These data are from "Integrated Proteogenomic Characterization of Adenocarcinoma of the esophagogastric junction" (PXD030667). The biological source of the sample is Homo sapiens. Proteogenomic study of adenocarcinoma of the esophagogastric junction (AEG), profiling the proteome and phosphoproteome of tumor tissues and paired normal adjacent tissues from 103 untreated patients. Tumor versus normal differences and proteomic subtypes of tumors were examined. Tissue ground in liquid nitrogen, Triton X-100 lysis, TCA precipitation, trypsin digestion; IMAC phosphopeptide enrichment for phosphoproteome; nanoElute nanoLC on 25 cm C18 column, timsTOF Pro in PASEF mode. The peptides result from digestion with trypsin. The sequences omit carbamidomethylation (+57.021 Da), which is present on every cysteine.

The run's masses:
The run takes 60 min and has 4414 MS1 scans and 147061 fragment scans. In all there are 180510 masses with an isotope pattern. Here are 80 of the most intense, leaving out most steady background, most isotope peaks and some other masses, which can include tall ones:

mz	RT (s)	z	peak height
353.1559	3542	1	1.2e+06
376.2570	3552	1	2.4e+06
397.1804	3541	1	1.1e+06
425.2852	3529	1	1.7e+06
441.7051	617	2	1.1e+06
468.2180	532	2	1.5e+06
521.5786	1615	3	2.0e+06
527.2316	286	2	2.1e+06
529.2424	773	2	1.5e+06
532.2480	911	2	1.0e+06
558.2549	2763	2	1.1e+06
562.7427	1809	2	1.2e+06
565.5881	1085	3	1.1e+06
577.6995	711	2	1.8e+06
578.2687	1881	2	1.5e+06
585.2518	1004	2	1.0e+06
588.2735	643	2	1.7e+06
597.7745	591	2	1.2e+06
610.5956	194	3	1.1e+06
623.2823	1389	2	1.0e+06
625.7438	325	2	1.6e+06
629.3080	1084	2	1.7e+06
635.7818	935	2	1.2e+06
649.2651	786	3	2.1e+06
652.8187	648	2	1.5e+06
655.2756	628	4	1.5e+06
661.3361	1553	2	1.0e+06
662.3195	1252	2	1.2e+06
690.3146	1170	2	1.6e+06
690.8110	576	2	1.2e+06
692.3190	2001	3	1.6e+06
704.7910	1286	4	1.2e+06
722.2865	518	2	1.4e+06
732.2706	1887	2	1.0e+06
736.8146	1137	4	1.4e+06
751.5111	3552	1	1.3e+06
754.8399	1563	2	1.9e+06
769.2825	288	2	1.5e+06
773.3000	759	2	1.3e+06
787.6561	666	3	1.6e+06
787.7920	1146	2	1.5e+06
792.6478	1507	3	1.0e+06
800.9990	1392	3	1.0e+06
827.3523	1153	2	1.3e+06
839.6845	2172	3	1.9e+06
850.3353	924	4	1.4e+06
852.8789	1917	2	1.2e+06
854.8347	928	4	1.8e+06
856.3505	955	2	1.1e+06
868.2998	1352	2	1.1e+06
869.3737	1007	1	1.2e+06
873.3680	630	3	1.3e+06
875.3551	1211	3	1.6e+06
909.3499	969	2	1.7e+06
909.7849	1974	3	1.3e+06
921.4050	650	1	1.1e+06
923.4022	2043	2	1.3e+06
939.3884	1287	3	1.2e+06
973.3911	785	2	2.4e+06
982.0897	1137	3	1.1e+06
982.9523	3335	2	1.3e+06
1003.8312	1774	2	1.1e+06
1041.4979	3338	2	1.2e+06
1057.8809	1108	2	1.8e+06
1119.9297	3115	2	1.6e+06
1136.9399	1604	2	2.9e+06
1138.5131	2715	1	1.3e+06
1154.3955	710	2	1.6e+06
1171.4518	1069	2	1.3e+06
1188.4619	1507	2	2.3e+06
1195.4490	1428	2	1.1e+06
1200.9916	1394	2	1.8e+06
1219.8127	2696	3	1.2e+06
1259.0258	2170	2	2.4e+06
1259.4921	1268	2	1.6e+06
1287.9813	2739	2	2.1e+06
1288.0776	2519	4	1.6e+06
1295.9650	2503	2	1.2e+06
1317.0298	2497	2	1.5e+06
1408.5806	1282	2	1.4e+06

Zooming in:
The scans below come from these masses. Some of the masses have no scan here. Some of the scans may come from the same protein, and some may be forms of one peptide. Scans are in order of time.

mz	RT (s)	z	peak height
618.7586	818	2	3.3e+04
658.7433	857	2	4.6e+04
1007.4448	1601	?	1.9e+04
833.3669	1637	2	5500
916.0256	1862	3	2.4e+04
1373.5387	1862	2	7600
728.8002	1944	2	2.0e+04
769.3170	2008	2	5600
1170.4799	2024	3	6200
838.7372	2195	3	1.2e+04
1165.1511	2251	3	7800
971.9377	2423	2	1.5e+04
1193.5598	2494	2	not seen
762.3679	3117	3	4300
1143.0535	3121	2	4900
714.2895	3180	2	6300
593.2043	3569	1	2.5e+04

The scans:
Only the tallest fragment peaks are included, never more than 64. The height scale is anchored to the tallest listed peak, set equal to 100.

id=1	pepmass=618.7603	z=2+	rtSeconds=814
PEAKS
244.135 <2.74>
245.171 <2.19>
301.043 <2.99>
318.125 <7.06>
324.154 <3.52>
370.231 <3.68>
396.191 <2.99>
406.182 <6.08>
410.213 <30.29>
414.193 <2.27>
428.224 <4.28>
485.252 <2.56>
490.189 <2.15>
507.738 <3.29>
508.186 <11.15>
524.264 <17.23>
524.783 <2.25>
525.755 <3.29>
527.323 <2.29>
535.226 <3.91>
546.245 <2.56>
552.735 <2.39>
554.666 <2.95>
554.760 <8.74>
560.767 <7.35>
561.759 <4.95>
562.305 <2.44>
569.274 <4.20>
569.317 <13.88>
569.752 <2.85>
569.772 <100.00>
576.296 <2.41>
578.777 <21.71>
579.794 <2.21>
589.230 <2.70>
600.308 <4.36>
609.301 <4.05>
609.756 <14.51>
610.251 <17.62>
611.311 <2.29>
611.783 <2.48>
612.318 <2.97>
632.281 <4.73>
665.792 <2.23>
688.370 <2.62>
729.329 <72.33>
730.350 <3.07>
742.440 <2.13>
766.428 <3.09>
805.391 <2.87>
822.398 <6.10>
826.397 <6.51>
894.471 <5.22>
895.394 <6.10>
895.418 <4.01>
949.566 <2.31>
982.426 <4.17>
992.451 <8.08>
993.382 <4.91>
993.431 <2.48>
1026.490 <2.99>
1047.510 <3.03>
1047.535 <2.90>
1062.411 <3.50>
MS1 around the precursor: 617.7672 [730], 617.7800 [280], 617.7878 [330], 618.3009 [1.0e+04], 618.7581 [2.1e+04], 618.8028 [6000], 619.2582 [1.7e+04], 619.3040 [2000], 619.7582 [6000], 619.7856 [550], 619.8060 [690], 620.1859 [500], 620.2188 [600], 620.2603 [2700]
Assigned peaks:
| m/z | ion |
|---|---|
| 406.182 | y3 |
| 535.226 | y4 |
| 632.281 | y5 |
| 729.329 | y6 |
| 993.382 | y8 |
| 244.135 | b2 |
| 508.186 | b4 |
| 1062.411 | b9 |
| 318.125 | y2-NH3 |
| 895.418 | y8-H3PO4 |
| 982.426 | y9-H3PO4 |
| 410.213 | b4-H3PO4 |
| 490.189 | b4-H2O |
| 569.772 | precursor-H3PO4^2 |
| 609.756 | precursor-H2O^2 |
| 610.251 | precursor-NH3^2 |
| 324.154 | internal-PPE |
Ranking:
1. RSPS(ph)PPEACR (99%)
From: Interferon regulatory factor 8 (IRF8, Q02556)

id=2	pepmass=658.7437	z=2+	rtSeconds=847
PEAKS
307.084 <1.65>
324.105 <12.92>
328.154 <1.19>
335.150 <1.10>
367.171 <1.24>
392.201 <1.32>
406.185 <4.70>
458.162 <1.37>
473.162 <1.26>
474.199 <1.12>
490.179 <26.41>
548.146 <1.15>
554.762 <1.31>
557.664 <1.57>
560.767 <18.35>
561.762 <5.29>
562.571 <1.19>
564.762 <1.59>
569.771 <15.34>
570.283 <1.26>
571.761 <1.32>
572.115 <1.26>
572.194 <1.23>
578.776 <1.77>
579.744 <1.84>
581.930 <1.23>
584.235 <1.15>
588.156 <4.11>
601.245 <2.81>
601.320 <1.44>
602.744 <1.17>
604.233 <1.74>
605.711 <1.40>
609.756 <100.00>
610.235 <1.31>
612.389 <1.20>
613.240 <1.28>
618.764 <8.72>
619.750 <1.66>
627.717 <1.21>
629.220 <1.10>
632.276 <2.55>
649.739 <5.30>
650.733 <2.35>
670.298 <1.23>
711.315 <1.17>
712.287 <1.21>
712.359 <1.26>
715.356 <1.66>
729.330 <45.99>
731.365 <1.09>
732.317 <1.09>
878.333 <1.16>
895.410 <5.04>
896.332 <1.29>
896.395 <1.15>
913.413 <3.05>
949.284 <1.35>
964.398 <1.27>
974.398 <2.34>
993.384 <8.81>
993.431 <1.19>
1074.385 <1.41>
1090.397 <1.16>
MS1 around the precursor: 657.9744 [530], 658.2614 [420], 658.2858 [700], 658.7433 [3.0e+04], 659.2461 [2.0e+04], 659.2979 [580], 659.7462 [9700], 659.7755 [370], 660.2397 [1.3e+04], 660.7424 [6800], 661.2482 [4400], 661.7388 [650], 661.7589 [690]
Compared with scan 1, the neutral mass is about 79.97 Da heavier. Shared peaks include that scan's y3, y5, y6 and y8. Moved by the same mass: scan 1's b2 to 324.105, b4 to 588.156.
Assigned peaks:
| m/z | ion |
|---|---|
| 335.150 | y2 |
| 406.185 | y3 |
| 632.276 | y5 |
| 729.330 | y6 |
| 896.332 | y7 |
| 993.384 | y8 |
| 324.105 | b2 |
| 588.156 | b4 |
| 711.315 | y6-H2O |
| 878.333 | y7-H2O |
| 895.410 | y8-H3PO4 |
| 307.084 | b2-NH3 |
| 490.179 | b4-H3PO4 |
| 609.756 | precursor-H3PO4^2 |
| 649.739 | precursor-H2O^2 |
Ranking:
1. RS(ph)PS(ph)PPEACR (99%)
From: Interferon regulatory factor 8 (IRF8, Q02556)

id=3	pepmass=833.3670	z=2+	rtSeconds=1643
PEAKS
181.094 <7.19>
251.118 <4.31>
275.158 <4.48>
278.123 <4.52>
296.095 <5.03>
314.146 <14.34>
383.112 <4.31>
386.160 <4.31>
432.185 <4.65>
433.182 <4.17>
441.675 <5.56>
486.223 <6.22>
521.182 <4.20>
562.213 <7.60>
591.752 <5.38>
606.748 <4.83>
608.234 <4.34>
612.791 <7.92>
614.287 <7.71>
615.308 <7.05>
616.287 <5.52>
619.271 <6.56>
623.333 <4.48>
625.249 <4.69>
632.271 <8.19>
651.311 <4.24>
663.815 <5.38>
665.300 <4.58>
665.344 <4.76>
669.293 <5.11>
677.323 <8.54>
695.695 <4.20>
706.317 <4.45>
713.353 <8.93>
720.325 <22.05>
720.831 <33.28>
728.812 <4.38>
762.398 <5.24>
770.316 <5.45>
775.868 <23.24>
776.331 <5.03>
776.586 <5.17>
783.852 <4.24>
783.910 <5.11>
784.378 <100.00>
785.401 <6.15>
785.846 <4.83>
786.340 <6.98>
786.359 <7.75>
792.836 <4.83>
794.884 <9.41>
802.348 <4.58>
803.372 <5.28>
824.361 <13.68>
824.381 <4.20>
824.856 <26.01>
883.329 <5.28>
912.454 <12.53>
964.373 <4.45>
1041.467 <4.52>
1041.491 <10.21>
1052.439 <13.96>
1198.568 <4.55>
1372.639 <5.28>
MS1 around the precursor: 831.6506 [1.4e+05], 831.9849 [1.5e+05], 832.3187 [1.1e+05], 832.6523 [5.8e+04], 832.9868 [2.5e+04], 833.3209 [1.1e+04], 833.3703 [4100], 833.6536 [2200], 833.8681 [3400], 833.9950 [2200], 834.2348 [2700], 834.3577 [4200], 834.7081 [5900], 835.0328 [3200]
Assigned peaks:
| m/z | ion |
|---|---|
| 314.146 | y3 |
| 486.223 | y5 |
| 614.287 | y6 |
| 713.353 | y7 |
| 912.454 | y9 |
| 1041.491 | y10 |
| 296.095 | b2 |
| 625.249 | b5 |
| 441.675 | b7^2 |
| 1052.439 | b9 |
| 720.325 | b13^2 |
| 632.271 | b11-H2O^2 |
| 784.378 | precursor-H3PO4^2 |
| 824.361 | precursor-H2O^2 |
| 824.856 | precursor-NH3^2 |
| 720.831 | b13^2+i |
Ranking:
1. KS(ph)PTMEQAVQTASAH (95%)
2. KSPT(ph)MEQAVQTASAH (5%)
Localization is not certain.
From: Protein LSM14 homolog A (LSM14A, Q8ND56)

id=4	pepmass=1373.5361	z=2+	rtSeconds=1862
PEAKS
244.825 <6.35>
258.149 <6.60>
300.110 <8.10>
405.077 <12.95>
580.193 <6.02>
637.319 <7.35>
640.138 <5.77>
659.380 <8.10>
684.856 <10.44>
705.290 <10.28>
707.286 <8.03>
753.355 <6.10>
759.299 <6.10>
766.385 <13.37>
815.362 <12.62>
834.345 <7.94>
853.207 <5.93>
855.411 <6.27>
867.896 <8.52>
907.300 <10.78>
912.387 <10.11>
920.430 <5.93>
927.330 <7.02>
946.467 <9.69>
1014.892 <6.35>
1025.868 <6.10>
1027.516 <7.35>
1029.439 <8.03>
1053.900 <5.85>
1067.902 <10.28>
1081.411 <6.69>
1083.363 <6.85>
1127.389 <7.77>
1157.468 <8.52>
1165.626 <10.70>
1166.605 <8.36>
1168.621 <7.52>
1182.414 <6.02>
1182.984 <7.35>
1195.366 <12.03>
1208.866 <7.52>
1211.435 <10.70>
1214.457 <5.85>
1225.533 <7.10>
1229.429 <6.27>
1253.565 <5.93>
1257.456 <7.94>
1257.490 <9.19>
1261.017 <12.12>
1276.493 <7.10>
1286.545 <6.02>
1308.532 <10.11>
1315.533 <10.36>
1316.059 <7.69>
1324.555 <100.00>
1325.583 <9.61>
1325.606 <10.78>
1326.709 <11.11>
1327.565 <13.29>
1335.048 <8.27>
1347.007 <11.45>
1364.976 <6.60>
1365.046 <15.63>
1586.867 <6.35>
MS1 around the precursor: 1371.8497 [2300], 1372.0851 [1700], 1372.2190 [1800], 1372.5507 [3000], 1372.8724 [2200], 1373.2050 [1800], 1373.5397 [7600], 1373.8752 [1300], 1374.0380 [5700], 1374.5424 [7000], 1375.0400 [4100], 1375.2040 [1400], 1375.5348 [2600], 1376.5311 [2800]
Assigned peaks:
| m/z | ion |
|---|---|
| 705.290 | y6 |
| 834.345 | y7 |
| 815.362 | b6 |
| 1014.892 | y17-H2O^2 |
| 1257.490 | b10-H2O |
| 1324.555 | precursor-H3PO4^2 |
| 1365.046 | precursor-NH3^2 |
Ranking:
1. EREREDESEDES(ph)DILEESPCGR (35%)
2. EREREDES(ph)EDESDILEESPCGR (20%)
Localization is not certain.
From: Nuclear receptor-binding protein 2 (NRBP2, Q9NSY0), if the peptide is right

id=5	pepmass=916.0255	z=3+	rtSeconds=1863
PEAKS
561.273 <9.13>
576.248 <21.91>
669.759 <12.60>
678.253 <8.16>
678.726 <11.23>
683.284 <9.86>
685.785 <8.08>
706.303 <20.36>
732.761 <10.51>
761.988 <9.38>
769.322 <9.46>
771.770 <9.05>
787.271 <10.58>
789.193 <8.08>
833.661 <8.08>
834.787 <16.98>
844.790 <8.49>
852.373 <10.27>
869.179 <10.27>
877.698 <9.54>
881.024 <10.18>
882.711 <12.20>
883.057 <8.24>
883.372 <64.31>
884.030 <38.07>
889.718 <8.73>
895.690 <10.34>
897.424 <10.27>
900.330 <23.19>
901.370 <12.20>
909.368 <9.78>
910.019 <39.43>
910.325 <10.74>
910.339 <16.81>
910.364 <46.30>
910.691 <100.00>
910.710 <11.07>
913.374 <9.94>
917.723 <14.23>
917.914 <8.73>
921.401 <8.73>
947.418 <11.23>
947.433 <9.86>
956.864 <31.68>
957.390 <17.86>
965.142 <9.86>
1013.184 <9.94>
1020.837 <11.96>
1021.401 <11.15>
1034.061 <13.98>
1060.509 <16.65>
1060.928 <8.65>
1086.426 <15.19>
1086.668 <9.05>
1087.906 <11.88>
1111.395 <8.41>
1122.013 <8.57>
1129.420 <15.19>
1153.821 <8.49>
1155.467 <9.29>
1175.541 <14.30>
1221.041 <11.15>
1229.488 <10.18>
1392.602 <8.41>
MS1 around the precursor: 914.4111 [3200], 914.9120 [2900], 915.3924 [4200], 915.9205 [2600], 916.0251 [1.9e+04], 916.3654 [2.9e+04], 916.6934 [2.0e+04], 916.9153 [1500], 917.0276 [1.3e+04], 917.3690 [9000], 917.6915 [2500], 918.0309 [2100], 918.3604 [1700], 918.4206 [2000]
Assigned peaks:
| m/z | ion |
|---|---|
| 576.248 | y5 |
| 947.418 | y8 |
| 1060.509 | y9 |
| 1175.541 | y10 |
| 900.330 | b14^2 |
| 956.864 | b15^2 |
| 1021.401 | b16^2 |
| 1129.420 | b18^2 |
| 834.787 | b13-H2O^2 |
| 883.372 | precursor-H3PO4^3 |
| 910.019 | precursor-H2O^3 |
| 910.364 | precursor-NH3^3 |
| 910.691 | precursor-NH3^3+i |
Ranking:
1. EREREDESEDES(ph)DILEESPCGR (60%)
2. EREREDES(ph)EDESDILEESPCGR (30%)
Localization is not certain.
From: Nuclear receptor-binding protein 2 (NRBP2, Q9NSY0)

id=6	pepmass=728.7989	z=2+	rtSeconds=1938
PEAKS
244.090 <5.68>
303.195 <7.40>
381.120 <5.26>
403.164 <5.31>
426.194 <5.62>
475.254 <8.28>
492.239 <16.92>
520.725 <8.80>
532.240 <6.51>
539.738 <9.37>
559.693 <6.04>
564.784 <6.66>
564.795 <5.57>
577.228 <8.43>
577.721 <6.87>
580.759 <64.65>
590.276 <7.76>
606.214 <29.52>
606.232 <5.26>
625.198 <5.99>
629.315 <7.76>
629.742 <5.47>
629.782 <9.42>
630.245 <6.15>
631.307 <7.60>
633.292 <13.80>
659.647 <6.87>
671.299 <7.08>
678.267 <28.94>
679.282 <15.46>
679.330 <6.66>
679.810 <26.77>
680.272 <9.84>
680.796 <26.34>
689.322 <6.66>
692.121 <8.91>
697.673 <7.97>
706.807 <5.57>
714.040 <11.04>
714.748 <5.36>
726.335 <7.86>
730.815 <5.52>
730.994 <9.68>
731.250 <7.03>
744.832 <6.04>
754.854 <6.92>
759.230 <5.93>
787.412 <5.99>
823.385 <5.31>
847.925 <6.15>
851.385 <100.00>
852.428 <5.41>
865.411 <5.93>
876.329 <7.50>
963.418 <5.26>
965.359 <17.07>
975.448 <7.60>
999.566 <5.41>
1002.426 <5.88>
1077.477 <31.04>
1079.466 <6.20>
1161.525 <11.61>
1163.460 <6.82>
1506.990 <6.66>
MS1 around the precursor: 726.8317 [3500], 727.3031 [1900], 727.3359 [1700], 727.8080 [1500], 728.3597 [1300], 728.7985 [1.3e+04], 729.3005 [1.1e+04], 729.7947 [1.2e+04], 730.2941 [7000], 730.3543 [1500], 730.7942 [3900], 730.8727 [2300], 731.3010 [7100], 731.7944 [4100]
Assigned peaks:
| m/z | ion |
|---|---|
| 492.239 | y4 |
| 851.385 | y7 |
| 426.194 | y7^2 |
| 1077.477 | y9 |
| 629.742 | y10^2 |
| 678.267 | y11^2 |
| 606.214 | b5 |
| 965.359 | b8 |
| 580.759 | y10-H3PO4^2 |
| 679.810 | precursor-H3PO4^2 |
| 630.245 | y10^2+i |
Ranking:
1. TPT(ph)PEPFDSETR (90%)
From: Nuclear receptor-binding protein 2 (NRBP2, Q9NSY0)

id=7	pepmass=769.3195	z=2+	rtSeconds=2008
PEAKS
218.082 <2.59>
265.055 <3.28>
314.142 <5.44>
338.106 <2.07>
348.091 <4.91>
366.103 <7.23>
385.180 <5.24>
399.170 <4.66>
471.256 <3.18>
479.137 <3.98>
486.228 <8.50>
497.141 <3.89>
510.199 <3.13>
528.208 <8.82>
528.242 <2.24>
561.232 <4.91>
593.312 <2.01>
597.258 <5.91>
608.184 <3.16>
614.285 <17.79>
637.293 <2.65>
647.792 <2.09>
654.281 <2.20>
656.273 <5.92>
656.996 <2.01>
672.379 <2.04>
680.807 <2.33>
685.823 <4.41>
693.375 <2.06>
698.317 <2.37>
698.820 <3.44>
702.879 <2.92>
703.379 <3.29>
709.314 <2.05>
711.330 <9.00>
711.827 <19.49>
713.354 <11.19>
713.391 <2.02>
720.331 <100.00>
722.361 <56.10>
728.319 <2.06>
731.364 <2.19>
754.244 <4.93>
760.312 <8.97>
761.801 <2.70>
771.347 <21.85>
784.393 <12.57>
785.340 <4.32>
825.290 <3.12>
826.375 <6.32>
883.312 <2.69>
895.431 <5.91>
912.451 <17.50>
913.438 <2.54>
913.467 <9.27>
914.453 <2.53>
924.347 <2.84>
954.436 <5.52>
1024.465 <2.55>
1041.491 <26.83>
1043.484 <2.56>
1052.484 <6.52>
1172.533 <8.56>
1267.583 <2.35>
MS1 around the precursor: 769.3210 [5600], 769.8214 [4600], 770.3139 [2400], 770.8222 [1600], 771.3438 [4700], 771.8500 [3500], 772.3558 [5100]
Relative to scan 3, the neutral mass is about 128.10 Da lighter. Recurring here: that scan's y3, y5, y6, y7, y9 and y10. Moved by the same mass: that scan's b9 to 924.347 (b8 here).
Assigned peaks:
| m/z | ion |
|---|---|
| 314.142 | y3 |
| 385.180 | y4 |
| 486.228 | y5 |
| 614.285 | y6 |
| 713.354 | y7 |
| 784.393 | y8 |
| 912.451 | y9 |
| 1041.491 | y10 |
| 1172.533 | y11 |
| 637.293 | y12^2 |
| 685.823 | y13^2 |
| 265.055 | b2 |
| 366.103 | b3 |
| 497.141 | b4 |
| 754.244 | b6 |
| 825.290 | b7 |
| 924.347 | b8 |
| 597.258 | y6-NH3 |
| 895.431 | y9-NH3 |
| 1024.465 | y10-NH3 |
| 348.091 | b3-H2O |
| 399.170 | b4-H3PO4 |
| 479.137 | b4-H2O |
| 528.208 | b5-H3PO4 |
| 608.184 | b5-H2O |
| 656.273 | b6-H3PO4 |
| 826.375 | b8-H3PO4 |
| 954.436 | b9-H3PO4 |
| 338.106 | a3 |
| 720.331 | precursor-H3PO4^2 |
| 760.312 | precursor-H2O^2 |
Ranking:
1. S(ph)PTMEQAVQTASAH (99%)
From: Protein LSM14 homolog A (LSM14A, Q8ND56)

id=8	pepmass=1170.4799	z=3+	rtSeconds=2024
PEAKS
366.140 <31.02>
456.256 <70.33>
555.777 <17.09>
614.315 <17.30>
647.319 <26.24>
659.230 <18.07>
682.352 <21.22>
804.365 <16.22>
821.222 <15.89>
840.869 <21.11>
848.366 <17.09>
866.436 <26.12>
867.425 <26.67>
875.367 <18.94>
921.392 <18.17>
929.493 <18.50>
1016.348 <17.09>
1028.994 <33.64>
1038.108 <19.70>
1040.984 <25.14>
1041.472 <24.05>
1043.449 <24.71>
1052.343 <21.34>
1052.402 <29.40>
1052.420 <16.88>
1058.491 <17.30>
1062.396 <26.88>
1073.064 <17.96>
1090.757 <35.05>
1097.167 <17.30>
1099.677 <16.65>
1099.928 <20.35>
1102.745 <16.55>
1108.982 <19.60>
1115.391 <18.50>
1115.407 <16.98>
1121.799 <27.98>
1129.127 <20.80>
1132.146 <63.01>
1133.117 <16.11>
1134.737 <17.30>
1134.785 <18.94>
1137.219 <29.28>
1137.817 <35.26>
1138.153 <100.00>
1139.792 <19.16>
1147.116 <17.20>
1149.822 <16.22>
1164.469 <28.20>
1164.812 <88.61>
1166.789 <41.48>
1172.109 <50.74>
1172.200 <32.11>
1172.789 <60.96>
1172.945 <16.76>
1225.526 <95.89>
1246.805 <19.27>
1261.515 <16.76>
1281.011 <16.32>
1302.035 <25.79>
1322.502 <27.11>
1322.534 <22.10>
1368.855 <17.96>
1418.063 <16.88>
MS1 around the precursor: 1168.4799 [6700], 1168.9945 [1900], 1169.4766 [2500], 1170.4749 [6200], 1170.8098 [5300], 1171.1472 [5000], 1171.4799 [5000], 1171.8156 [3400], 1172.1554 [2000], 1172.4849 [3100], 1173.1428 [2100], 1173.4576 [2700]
Assigned peaks:
| m/z | ion |
|---|---|
| 456.256 | y4 |
| 682.352 | y6 |
| 866.436 | y8 |
| 647.319 | y12^2 |
| 1043.449 | y18^2 |
| 1322.502 | b21^2 |
| 1137.817 | precursor-H3PO4^3 |
| 1164.469 | precursor-H2O^3 |
| 1164.812 | precursor-NH3^3 |
| 1138.153 | precursor-H3PO4^3+i |
Ranking:
1. ELLQES(ph)QEEEEEEEEEM(ox)PSKDPSPEPPSR (60%)
From: Prolyl 3-hydroxylase 3 (P3H3, Q8IVL6), if the peptide is right

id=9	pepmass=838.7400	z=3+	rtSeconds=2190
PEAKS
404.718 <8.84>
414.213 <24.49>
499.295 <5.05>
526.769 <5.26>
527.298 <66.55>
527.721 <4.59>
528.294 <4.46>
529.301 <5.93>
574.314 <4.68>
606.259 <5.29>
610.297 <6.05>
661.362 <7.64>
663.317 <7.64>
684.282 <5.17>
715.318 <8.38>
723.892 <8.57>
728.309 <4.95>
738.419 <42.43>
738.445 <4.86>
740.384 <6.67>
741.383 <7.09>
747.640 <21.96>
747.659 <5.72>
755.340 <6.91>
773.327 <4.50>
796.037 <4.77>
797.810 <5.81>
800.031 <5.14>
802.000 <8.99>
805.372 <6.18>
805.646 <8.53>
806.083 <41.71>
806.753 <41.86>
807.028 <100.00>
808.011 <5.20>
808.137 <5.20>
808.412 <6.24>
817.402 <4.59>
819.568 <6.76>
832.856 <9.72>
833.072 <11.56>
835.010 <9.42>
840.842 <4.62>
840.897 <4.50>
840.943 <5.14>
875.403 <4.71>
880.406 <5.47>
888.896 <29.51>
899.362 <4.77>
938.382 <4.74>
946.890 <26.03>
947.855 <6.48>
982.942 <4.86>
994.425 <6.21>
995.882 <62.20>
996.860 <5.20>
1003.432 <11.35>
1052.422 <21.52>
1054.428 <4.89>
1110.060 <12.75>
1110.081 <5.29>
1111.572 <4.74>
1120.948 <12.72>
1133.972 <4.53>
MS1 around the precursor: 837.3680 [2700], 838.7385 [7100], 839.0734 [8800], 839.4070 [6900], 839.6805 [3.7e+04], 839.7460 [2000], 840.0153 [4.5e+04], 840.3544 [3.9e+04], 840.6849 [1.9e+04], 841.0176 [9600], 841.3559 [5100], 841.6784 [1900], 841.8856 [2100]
Assigned peaks:
| m/z | ion |
|---|---|
| 738.419 | y8 |
| 723.892 | y15^2 |
| 1110.060 | y22^2 |
| 796.037 | y23^3 |
| 728.309 | b13^2 |
| 888.896 | b16^2 |
| 806.083 | precursor-H3PO4^3 |
| 817.402 | precursor-CH4SO^3 |
| 833.072 | precursor-NH3^3 |
Ranking:
1. KS(ph)PTM(ox)EQAVQTASAHLPAPAAVGR (55%)
From: Protein LSM14 homolog A (LSM14A, Q8ND56), if the peptide is right

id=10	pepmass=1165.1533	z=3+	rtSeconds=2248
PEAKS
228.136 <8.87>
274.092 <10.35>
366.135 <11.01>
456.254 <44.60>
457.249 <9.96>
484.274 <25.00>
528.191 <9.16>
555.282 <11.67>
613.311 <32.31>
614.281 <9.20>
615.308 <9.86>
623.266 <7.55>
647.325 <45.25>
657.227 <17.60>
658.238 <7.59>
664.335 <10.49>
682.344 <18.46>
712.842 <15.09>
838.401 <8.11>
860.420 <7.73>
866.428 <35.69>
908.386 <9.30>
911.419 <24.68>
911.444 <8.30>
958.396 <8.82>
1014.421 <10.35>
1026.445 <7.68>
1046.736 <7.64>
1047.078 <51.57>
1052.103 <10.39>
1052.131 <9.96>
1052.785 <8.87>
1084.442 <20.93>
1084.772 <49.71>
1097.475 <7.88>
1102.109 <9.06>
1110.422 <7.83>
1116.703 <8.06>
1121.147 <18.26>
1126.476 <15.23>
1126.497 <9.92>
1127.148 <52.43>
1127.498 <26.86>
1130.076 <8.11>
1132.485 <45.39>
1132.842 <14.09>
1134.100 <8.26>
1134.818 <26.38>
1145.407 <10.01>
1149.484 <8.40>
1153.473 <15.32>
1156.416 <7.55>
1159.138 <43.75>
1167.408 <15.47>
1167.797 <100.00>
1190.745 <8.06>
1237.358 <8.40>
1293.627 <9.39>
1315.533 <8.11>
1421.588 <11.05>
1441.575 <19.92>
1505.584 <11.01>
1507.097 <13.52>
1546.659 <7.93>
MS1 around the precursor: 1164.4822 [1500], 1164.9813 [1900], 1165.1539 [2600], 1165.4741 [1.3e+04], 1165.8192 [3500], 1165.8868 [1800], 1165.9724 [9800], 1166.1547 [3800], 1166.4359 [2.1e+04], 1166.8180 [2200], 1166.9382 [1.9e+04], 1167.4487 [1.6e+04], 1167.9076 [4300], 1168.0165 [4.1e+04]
Assigned peaks:
| m/z | ion |
|---|---|
| 456.254 | y4 |
| 682.344 | y6 |
| 866.428 | y8 |
| 555.282 | y10^2 |
| 1293.627 | y12 |
| 647.325 | y12^2 |
| 712.842 | y13^2 |
| 1505.584 | y25^2 |
| 1046.736 | y26^3 |
| 1084.442 | y27^3 |
| 484.274 | b4 |
| 613.311 | b5 |
| 908.386 | b7 |
| 664.335 | y6-H2O |
| 1026.445 | y18-H2O^2 |
| 1132.485 | precursor-H3PO4^3 |
| 1159.138 | precursor-H2O^3 |
| 1084.772 | y27^3+i |
Ranking:
1. ELLQES(ph)QEEEEEEEEEMPSKDPSPEPPSR (90%)
From: Prolyl 3-hydroxylase 3 (P3H3, Q8IVL6)

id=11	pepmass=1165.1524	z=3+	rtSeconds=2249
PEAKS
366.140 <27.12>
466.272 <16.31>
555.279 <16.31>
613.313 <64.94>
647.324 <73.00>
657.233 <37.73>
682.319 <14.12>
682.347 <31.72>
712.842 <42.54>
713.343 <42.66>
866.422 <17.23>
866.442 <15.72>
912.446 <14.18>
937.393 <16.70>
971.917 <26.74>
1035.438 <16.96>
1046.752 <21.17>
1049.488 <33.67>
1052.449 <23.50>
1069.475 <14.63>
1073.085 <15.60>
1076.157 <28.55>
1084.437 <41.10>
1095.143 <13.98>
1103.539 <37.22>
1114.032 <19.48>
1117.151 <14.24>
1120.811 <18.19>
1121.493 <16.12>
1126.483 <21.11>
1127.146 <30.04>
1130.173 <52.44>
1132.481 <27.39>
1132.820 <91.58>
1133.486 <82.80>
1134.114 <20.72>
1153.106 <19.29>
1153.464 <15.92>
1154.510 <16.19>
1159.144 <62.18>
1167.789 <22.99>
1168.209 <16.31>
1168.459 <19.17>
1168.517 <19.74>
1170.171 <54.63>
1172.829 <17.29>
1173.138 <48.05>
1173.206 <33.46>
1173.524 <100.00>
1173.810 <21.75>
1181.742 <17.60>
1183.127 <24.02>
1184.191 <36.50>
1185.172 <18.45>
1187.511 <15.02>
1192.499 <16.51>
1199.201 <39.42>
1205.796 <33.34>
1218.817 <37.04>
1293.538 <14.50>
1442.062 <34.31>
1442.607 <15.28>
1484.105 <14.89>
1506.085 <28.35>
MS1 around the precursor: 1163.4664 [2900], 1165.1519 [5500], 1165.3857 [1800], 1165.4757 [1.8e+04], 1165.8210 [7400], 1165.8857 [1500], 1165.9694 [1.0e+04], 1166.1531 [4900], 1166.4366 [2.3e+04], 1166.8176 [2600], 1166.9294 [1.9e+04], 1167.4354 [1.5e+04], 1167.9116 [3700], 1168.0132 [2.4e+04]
The same precursor as scan 10 and at about the same time. The peaks in common include that scan's b5, y6, y8, y10^2, y12^2, y13^2 and y27^3.
Assigned peaks:
| m/z | ion |
|---|---|
| 682.347 | y6 |
| 866.442 | y8 |
| 555.279 | y10^2 |
| 647.324 | y12^2 |
| 712.842 | y13^2 |
| 1035.438 | y18^2 |
| 1293.538 | y22^2 |
| 1084.437 | y27^3 |
| 613.313 | b5 |
| 466.272 | b4-H2O |
| 1132.481 | precursor-H3PO4^3 |
| 1159.144 | precursor-H2O^3 |
| 713.343 | y13^2+i |
| 1132.820 | precursor-H3PO4^3+i |
Ranking:
1. ELLQES(ph)QEEEEEEEEEMPSKDPSPEPPSR (90%)
From: Prolyl 3-hydroxylase 3 (P3H3, Q8IVL6)

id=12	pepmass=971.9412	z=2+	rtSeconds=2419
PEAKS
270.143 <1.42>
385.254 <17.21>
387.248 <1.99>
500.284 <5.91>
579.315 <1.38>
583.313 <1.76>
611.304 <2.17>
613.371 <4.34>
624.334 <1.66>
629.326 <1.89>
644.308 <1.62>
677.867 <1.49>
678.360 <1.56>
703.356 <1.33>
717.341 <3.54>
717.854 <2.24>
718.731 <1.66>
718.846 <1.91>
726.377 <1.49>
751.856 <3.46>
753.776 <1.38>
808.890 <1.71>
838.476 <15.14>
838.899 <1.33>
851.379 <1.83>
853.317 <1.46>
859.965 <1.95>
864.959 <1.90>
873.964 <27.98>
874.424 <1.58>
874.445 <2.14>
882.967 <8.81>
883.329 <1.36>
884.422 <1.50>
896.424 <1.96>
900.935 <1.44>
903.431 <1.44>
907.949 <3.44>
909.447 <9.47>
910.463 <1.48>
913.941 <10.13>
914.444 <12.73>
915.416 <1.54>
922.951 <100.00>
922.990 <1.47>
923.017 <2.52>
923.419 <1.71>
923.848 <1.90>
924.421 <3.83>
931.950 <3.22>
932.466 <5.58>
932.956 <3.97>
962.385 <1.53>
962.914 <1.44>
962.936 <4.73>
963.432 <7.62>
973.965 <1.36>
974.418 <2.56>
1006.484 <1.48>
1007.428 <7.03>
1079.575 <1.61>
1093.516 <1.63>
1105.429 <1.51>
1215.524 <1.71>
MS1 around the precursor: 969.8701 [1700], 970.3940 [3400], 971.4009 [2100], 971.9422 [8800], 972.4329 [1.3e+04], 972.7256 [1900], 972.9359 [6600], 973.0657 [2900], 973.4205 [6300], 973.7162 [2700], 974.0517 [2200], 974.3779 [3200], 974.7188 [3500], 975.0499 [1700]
Assigned peaks:
| m/z | ion |
|---|---|
| 385.254 | y3 |
| 500.284 | y4 |
| 613.371 | y5 |
| 838.476 | y7 |
| 717.341 | y12^2 |
| 851.379 | b7 |
| 1105.429 | b9 |
| 644.308 | y11-H2O^2 |
| 751.856 | y13-H3PO4^2 |
| 1007.428 | b9-H3PO4 |
| 922.951 | precursor-H3PO4^2 |
| 962.936 | precursor-H2O^2 |
| 963.432 | precursor-NH3^2 |
Ranking:
1. TQLS(ph)QGRSS(ph)PQLDPLR (70%)
2. T(ph)QLSQGRSS(ph)PQLDPLR (10%)
3. TQLS(ph)QGRS(ph)SPQLDPLR (5%)
Localization is not certain.
From: Protein LSM14 homolog A (LSM14A, Q8ND56)

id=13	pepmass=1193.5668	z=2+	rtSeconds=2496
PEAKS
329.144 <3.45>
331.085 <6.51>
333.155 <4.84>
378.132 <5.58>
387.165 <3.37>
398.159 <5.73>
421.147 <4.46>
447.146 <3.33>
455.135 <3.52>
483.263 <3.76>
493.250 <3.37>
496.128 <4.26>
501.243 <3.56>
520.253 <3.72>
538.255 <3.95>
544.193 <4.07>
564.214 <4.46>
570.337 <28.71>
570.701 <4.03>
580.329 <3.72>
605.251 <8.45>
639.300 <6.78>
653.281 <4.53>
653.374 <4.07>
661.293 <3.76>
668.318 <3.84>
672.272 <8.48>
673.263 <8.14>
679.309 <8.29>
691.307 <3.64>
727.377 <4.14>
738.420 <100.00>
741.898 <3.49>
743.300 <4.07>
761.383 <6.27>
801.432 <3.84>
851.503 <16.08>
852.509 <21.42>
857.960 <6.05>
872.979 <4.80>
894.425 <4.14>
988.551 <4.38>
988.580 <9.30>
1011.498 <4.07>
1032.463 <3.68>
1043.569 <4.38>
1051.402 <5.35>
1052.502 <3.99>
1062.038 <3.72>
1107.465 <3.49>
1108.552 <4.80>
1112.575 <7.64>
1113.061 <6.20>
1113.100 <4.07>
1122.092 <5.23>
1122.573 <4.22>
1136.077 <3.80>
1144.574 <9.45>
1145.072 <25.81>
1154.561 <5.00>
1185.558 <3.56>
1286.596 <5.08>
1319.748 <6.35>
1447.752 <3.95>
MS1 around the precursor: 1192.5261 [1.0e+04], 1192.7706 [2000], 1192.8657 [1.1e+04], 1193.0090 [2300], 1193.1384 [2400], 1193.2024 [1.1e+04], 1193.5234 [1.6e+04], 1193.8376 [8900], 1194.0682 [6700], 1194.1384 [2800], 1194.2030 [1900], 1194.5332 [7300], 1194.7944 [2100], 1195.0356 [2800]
Assigned peaks:
| m/z | ion |
|---|---|
| 570.337 | y6 |
| 738.420 | y8 |
| 851.503 | y9 |
| 988.580 | y10 |
| 872.979 | y18^2 |
| 672.272 | b6-H3PO4 |
| 743.300 | b7-H3PO4 |
| 1144.574 | precursor-H3PO4^2 |
| 329.144 | internal-EQA |
| 378.132 | internal-TM(ox)E |
Ranking:
1. S(ph)PTM(ox)EQAVQTASAHLPAPAAVGR (75%)
2. SPTM(ox)EQAVQTAS(ph)AHLPAPAAVGR (10%)
Localization is not certain.
From: Protein LSM14 homolog A (LSM14A, Q8ND56)

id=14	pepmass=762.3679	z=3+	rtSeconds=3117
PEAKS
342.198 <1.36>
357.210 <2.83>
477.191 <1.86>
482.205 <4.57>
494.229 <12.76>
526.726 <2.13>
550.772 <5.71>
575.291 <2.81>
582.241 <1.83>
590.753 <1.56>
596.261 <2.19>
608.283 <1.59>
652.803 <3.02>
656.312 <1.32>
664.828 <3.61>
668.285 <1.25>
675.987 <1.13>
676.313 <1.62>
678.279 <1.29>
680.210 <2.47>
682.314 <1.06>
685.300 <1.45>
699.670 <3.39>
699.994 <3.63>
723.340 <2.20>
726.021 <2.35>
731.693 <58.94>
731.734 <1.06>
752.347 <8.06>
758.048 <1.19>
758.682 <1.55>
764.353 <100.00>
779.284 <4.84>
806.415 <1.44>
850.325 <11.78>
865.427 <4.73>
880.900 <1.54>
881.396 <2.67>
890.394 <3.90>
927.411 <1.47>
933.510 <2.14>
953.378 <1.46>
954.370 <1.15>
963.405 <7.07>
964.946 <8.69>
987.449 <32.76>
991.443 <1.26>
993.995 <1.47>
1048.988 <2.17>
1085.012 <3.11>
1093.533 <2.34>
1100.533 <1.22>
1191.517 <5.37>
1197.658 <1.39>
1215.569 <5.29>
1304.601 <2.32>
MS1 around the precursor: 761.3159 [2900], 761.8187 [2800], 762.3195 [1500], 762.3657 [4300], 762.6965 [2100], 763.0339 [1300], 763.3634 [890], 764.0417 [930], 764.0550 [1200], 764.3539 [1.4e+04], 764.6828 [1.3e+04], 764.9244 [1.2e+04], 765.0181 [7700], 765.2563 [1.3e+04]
Assigned peaks:
| m/z | ion |
|---|---|
| 357.210 | y4 |
| 933.510 | y10 |
| 953.378 | b8 |
| 477.191 | b8^2 |
| 526.726 | b9^2 |
| 590.753 | b10^2 |
| 880.900 | b16^2 |
| 964.946 | b18^2 |
| 1048.988 | b20^2 |
| 582.241 | b10-NH3^2 |
| 668.285 | b12-NH3^2 |
| 881.396 | b16^2+i |
Ranking:
1. KS(ph)PTMEQAVQTASAHLPAPAAV (75%)
2. KSPT(ph)MEQAVQTASAHLPAPAAV (10%)
Localization is not certain.
From: Protein LSM14 homolog A (LSM14A, Q8ND56)

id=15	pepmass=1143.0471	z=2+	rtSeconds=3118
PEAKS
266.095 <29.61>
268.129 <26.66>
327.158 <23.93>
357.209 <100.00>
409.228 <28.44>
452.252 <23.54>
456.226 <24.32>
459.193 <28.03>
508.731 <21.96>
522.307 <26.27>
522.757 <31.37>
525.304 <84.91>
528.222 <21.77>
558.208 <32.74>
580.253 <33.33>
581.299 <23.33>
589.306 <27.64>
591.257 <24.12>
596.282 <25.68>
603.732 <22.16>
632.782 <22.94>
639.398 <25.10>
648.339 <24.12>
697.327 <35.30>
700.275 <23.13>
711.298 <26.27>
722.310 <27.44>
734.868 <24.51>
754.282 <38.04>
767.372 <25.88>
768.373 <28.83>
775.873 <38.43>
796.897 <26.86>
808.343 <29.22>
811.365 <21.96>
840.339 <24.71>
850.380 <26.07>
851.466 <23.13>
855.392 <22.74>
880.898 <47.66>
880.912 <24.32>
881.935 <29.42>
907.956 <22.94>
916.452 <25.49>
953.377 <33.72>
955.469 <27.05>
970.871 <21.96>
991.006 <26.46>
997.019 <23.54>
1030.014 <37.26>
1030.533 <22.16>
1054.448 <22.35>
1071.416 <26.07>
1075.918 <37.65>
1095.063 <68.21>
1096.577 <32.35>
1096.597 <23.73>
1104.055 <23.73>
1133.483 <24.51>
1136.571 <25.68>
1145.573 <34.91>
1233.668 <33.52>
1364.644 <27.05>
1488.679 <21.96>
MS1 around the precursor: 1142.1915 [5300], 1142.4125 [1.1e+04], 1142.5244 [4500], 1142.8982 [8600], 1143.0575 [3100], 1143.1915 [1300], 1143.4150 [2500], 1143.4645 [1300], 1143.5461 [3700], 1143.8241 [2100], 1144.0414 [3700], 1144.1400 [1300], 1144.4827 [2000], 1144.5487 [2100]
Assigned peaks:
| m/z | ion |
|---|---|
| 357.209 | y4 |
| 525.304 | y6 |
| 1233.668 | y13 |
| 754.282 | b6 |
| 953.377 | b8 |
| 880.912 | b16^2 |
| 1030.014 | y21-H3PO4^2 |
| 855.392 | b8-H3PO4 |
| 711.298 | b13-H2O^2 |
| 459.193 | internal-PTME |
Ranking:
1. KS(ph)PTMEQAVQTASAHLPAPAAV (45%)
2. KSPT(ph)MEQAVQTASAHLPAPAAV (5%)
Localization is not certain.
From: Protein LSM14 homolog A (LSM14A, Q8ND56), if the peptide is right

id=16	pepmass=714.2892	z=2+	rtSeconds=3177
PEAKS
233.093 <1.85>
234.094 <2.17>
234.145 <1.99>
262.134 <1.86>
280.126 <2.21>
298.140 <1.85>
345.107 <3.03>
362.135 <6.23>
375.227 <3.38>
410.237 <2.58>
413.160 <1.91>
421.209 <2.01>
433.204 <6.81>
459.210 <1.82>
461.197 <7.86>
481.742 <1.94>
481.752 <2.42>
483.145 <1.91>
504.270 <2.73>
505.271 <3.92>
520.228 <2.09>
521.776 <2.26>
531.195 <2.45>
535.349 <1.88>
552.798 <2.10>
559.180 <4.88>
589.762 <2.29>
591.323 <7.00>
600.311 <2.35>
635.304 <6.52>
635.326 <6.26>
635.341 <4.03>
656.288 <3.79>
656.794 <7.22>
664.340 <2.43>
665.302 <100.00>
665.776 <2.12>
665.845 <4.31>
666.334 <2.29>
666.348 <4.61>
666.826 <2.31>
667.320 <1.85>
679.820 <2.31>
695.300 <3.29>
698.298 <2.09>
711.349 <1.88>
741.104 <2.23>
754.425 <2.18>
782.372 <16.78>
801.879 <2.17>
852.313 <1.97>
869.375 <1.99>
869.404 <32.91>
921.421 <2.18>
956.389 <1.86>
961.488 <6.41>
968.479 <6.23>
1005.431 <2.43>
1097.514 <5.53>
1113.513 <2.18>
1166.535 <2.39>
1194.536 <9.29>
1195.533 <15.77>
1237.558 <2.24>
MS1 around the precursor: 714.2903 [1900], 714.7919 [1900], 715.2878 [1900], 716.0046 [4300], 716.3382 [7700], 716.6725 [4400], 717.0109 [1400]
Assigned peaks:
| m/z | ion |
|---|---|
| 375.227 | y3 |
| 504.270 | y4 |
| 635.304 | y5 |
| 782.372 | y6 |
| 869.404 | y7 |
| 968.479 | y8 |
| 1097.514 | y9 |
| 559.180 | b4 |
| 1166.535 | y10-H3PO4 |
| 233.093 | b2-H3PO4 |
| 362.135 | b3-H3PO4 |
| 461.197 | b4-H3PO4 |
| 695.300 | b6-H3PO4 |
| 665.302 | precursor-H3PO4^2 |
| 483.145 | internal-S(ph)EVS |
Ranking:
1. YS(ph)EVSFMELDK (99%)
From: Nuclear receptor-binding protein 2 (NRBP2, Q9NSY0)

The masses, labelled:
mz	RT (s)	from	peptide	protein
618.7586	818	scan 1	RSPS(ph)PPEACR	IRF8
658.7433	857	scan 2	RS(ph)PS(ph)PPEACR	IRF8
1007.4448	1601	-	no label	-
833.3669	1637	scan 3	KS(ph)PTMEQAVQTASAH (site uncertain)	LSM14A
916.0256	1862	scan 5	EREREDESEDES(ph)DILEESPCGR (site uncertain)	NRBP2
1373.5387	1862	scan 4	EREREDESEDES(ph)DILEESPCGR (only a guess)	NRBP2, if the peptide is right
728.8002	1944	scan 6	TPT(ph)PEPFDSETR	NRBP2
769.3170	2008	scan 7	S(ph)PTMEQAVQTASAH	LSM14A
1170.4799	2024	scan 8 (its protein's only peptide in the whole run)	ELLQES(ph)QEEEEEEEEEM(ox)PSKDPSPEPPSR (uncertain)	P3H3, if the peptide is right (rests on one peptide)
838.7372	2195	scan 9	KS(ph)PTM(ox)EQAVQTASAHLPAPAAVGR (uncertain)	LSM14A, if the peptide is right
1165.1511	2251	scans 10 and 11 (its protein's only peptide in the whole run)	ELLQES(ph)QEEEEEEEEEMPSKDPSPEPPSR	P3H3 (rests on one peptide)
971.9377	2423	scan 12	TQLS(ph)QGRSS(ph)PQLDPLR (site uncertain)	LSM14A
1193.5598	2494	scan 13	S(ph)PTM(ox)EQAVQTASAHLPAPAAVGR (site uncertain)	LSM14A
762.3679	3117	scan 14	KS(ph)PTMEQAVQTASAHLPAPAAV (site uncertain)	LSM14A
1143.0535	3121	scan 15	KS(ph)PTMEQAVQTASAHLPAPAAV (only a guess)	LSM14A, if the peptide is right
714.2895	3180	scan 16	YS(ph)EVSFMELDK	NRBP2
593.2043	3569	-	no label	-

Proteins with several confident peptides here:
- Scans 3, 7, 12, 13 and 14: 5 peptides of Protein LSM14 homolog A (LSM14A, Q8ND56). These scans cover residues 175-214 of its 463 residues. Scans 9 and 15 may belong here too.
- Scans 5, 6 and 16: 3 peptides of Nuclear receptor-binding protein 2 (NRBP2, Q9NSY0). These scans cover residues 15-36, 360-370 and 409-420 of its 501 residues. Scan 4 may belong here too.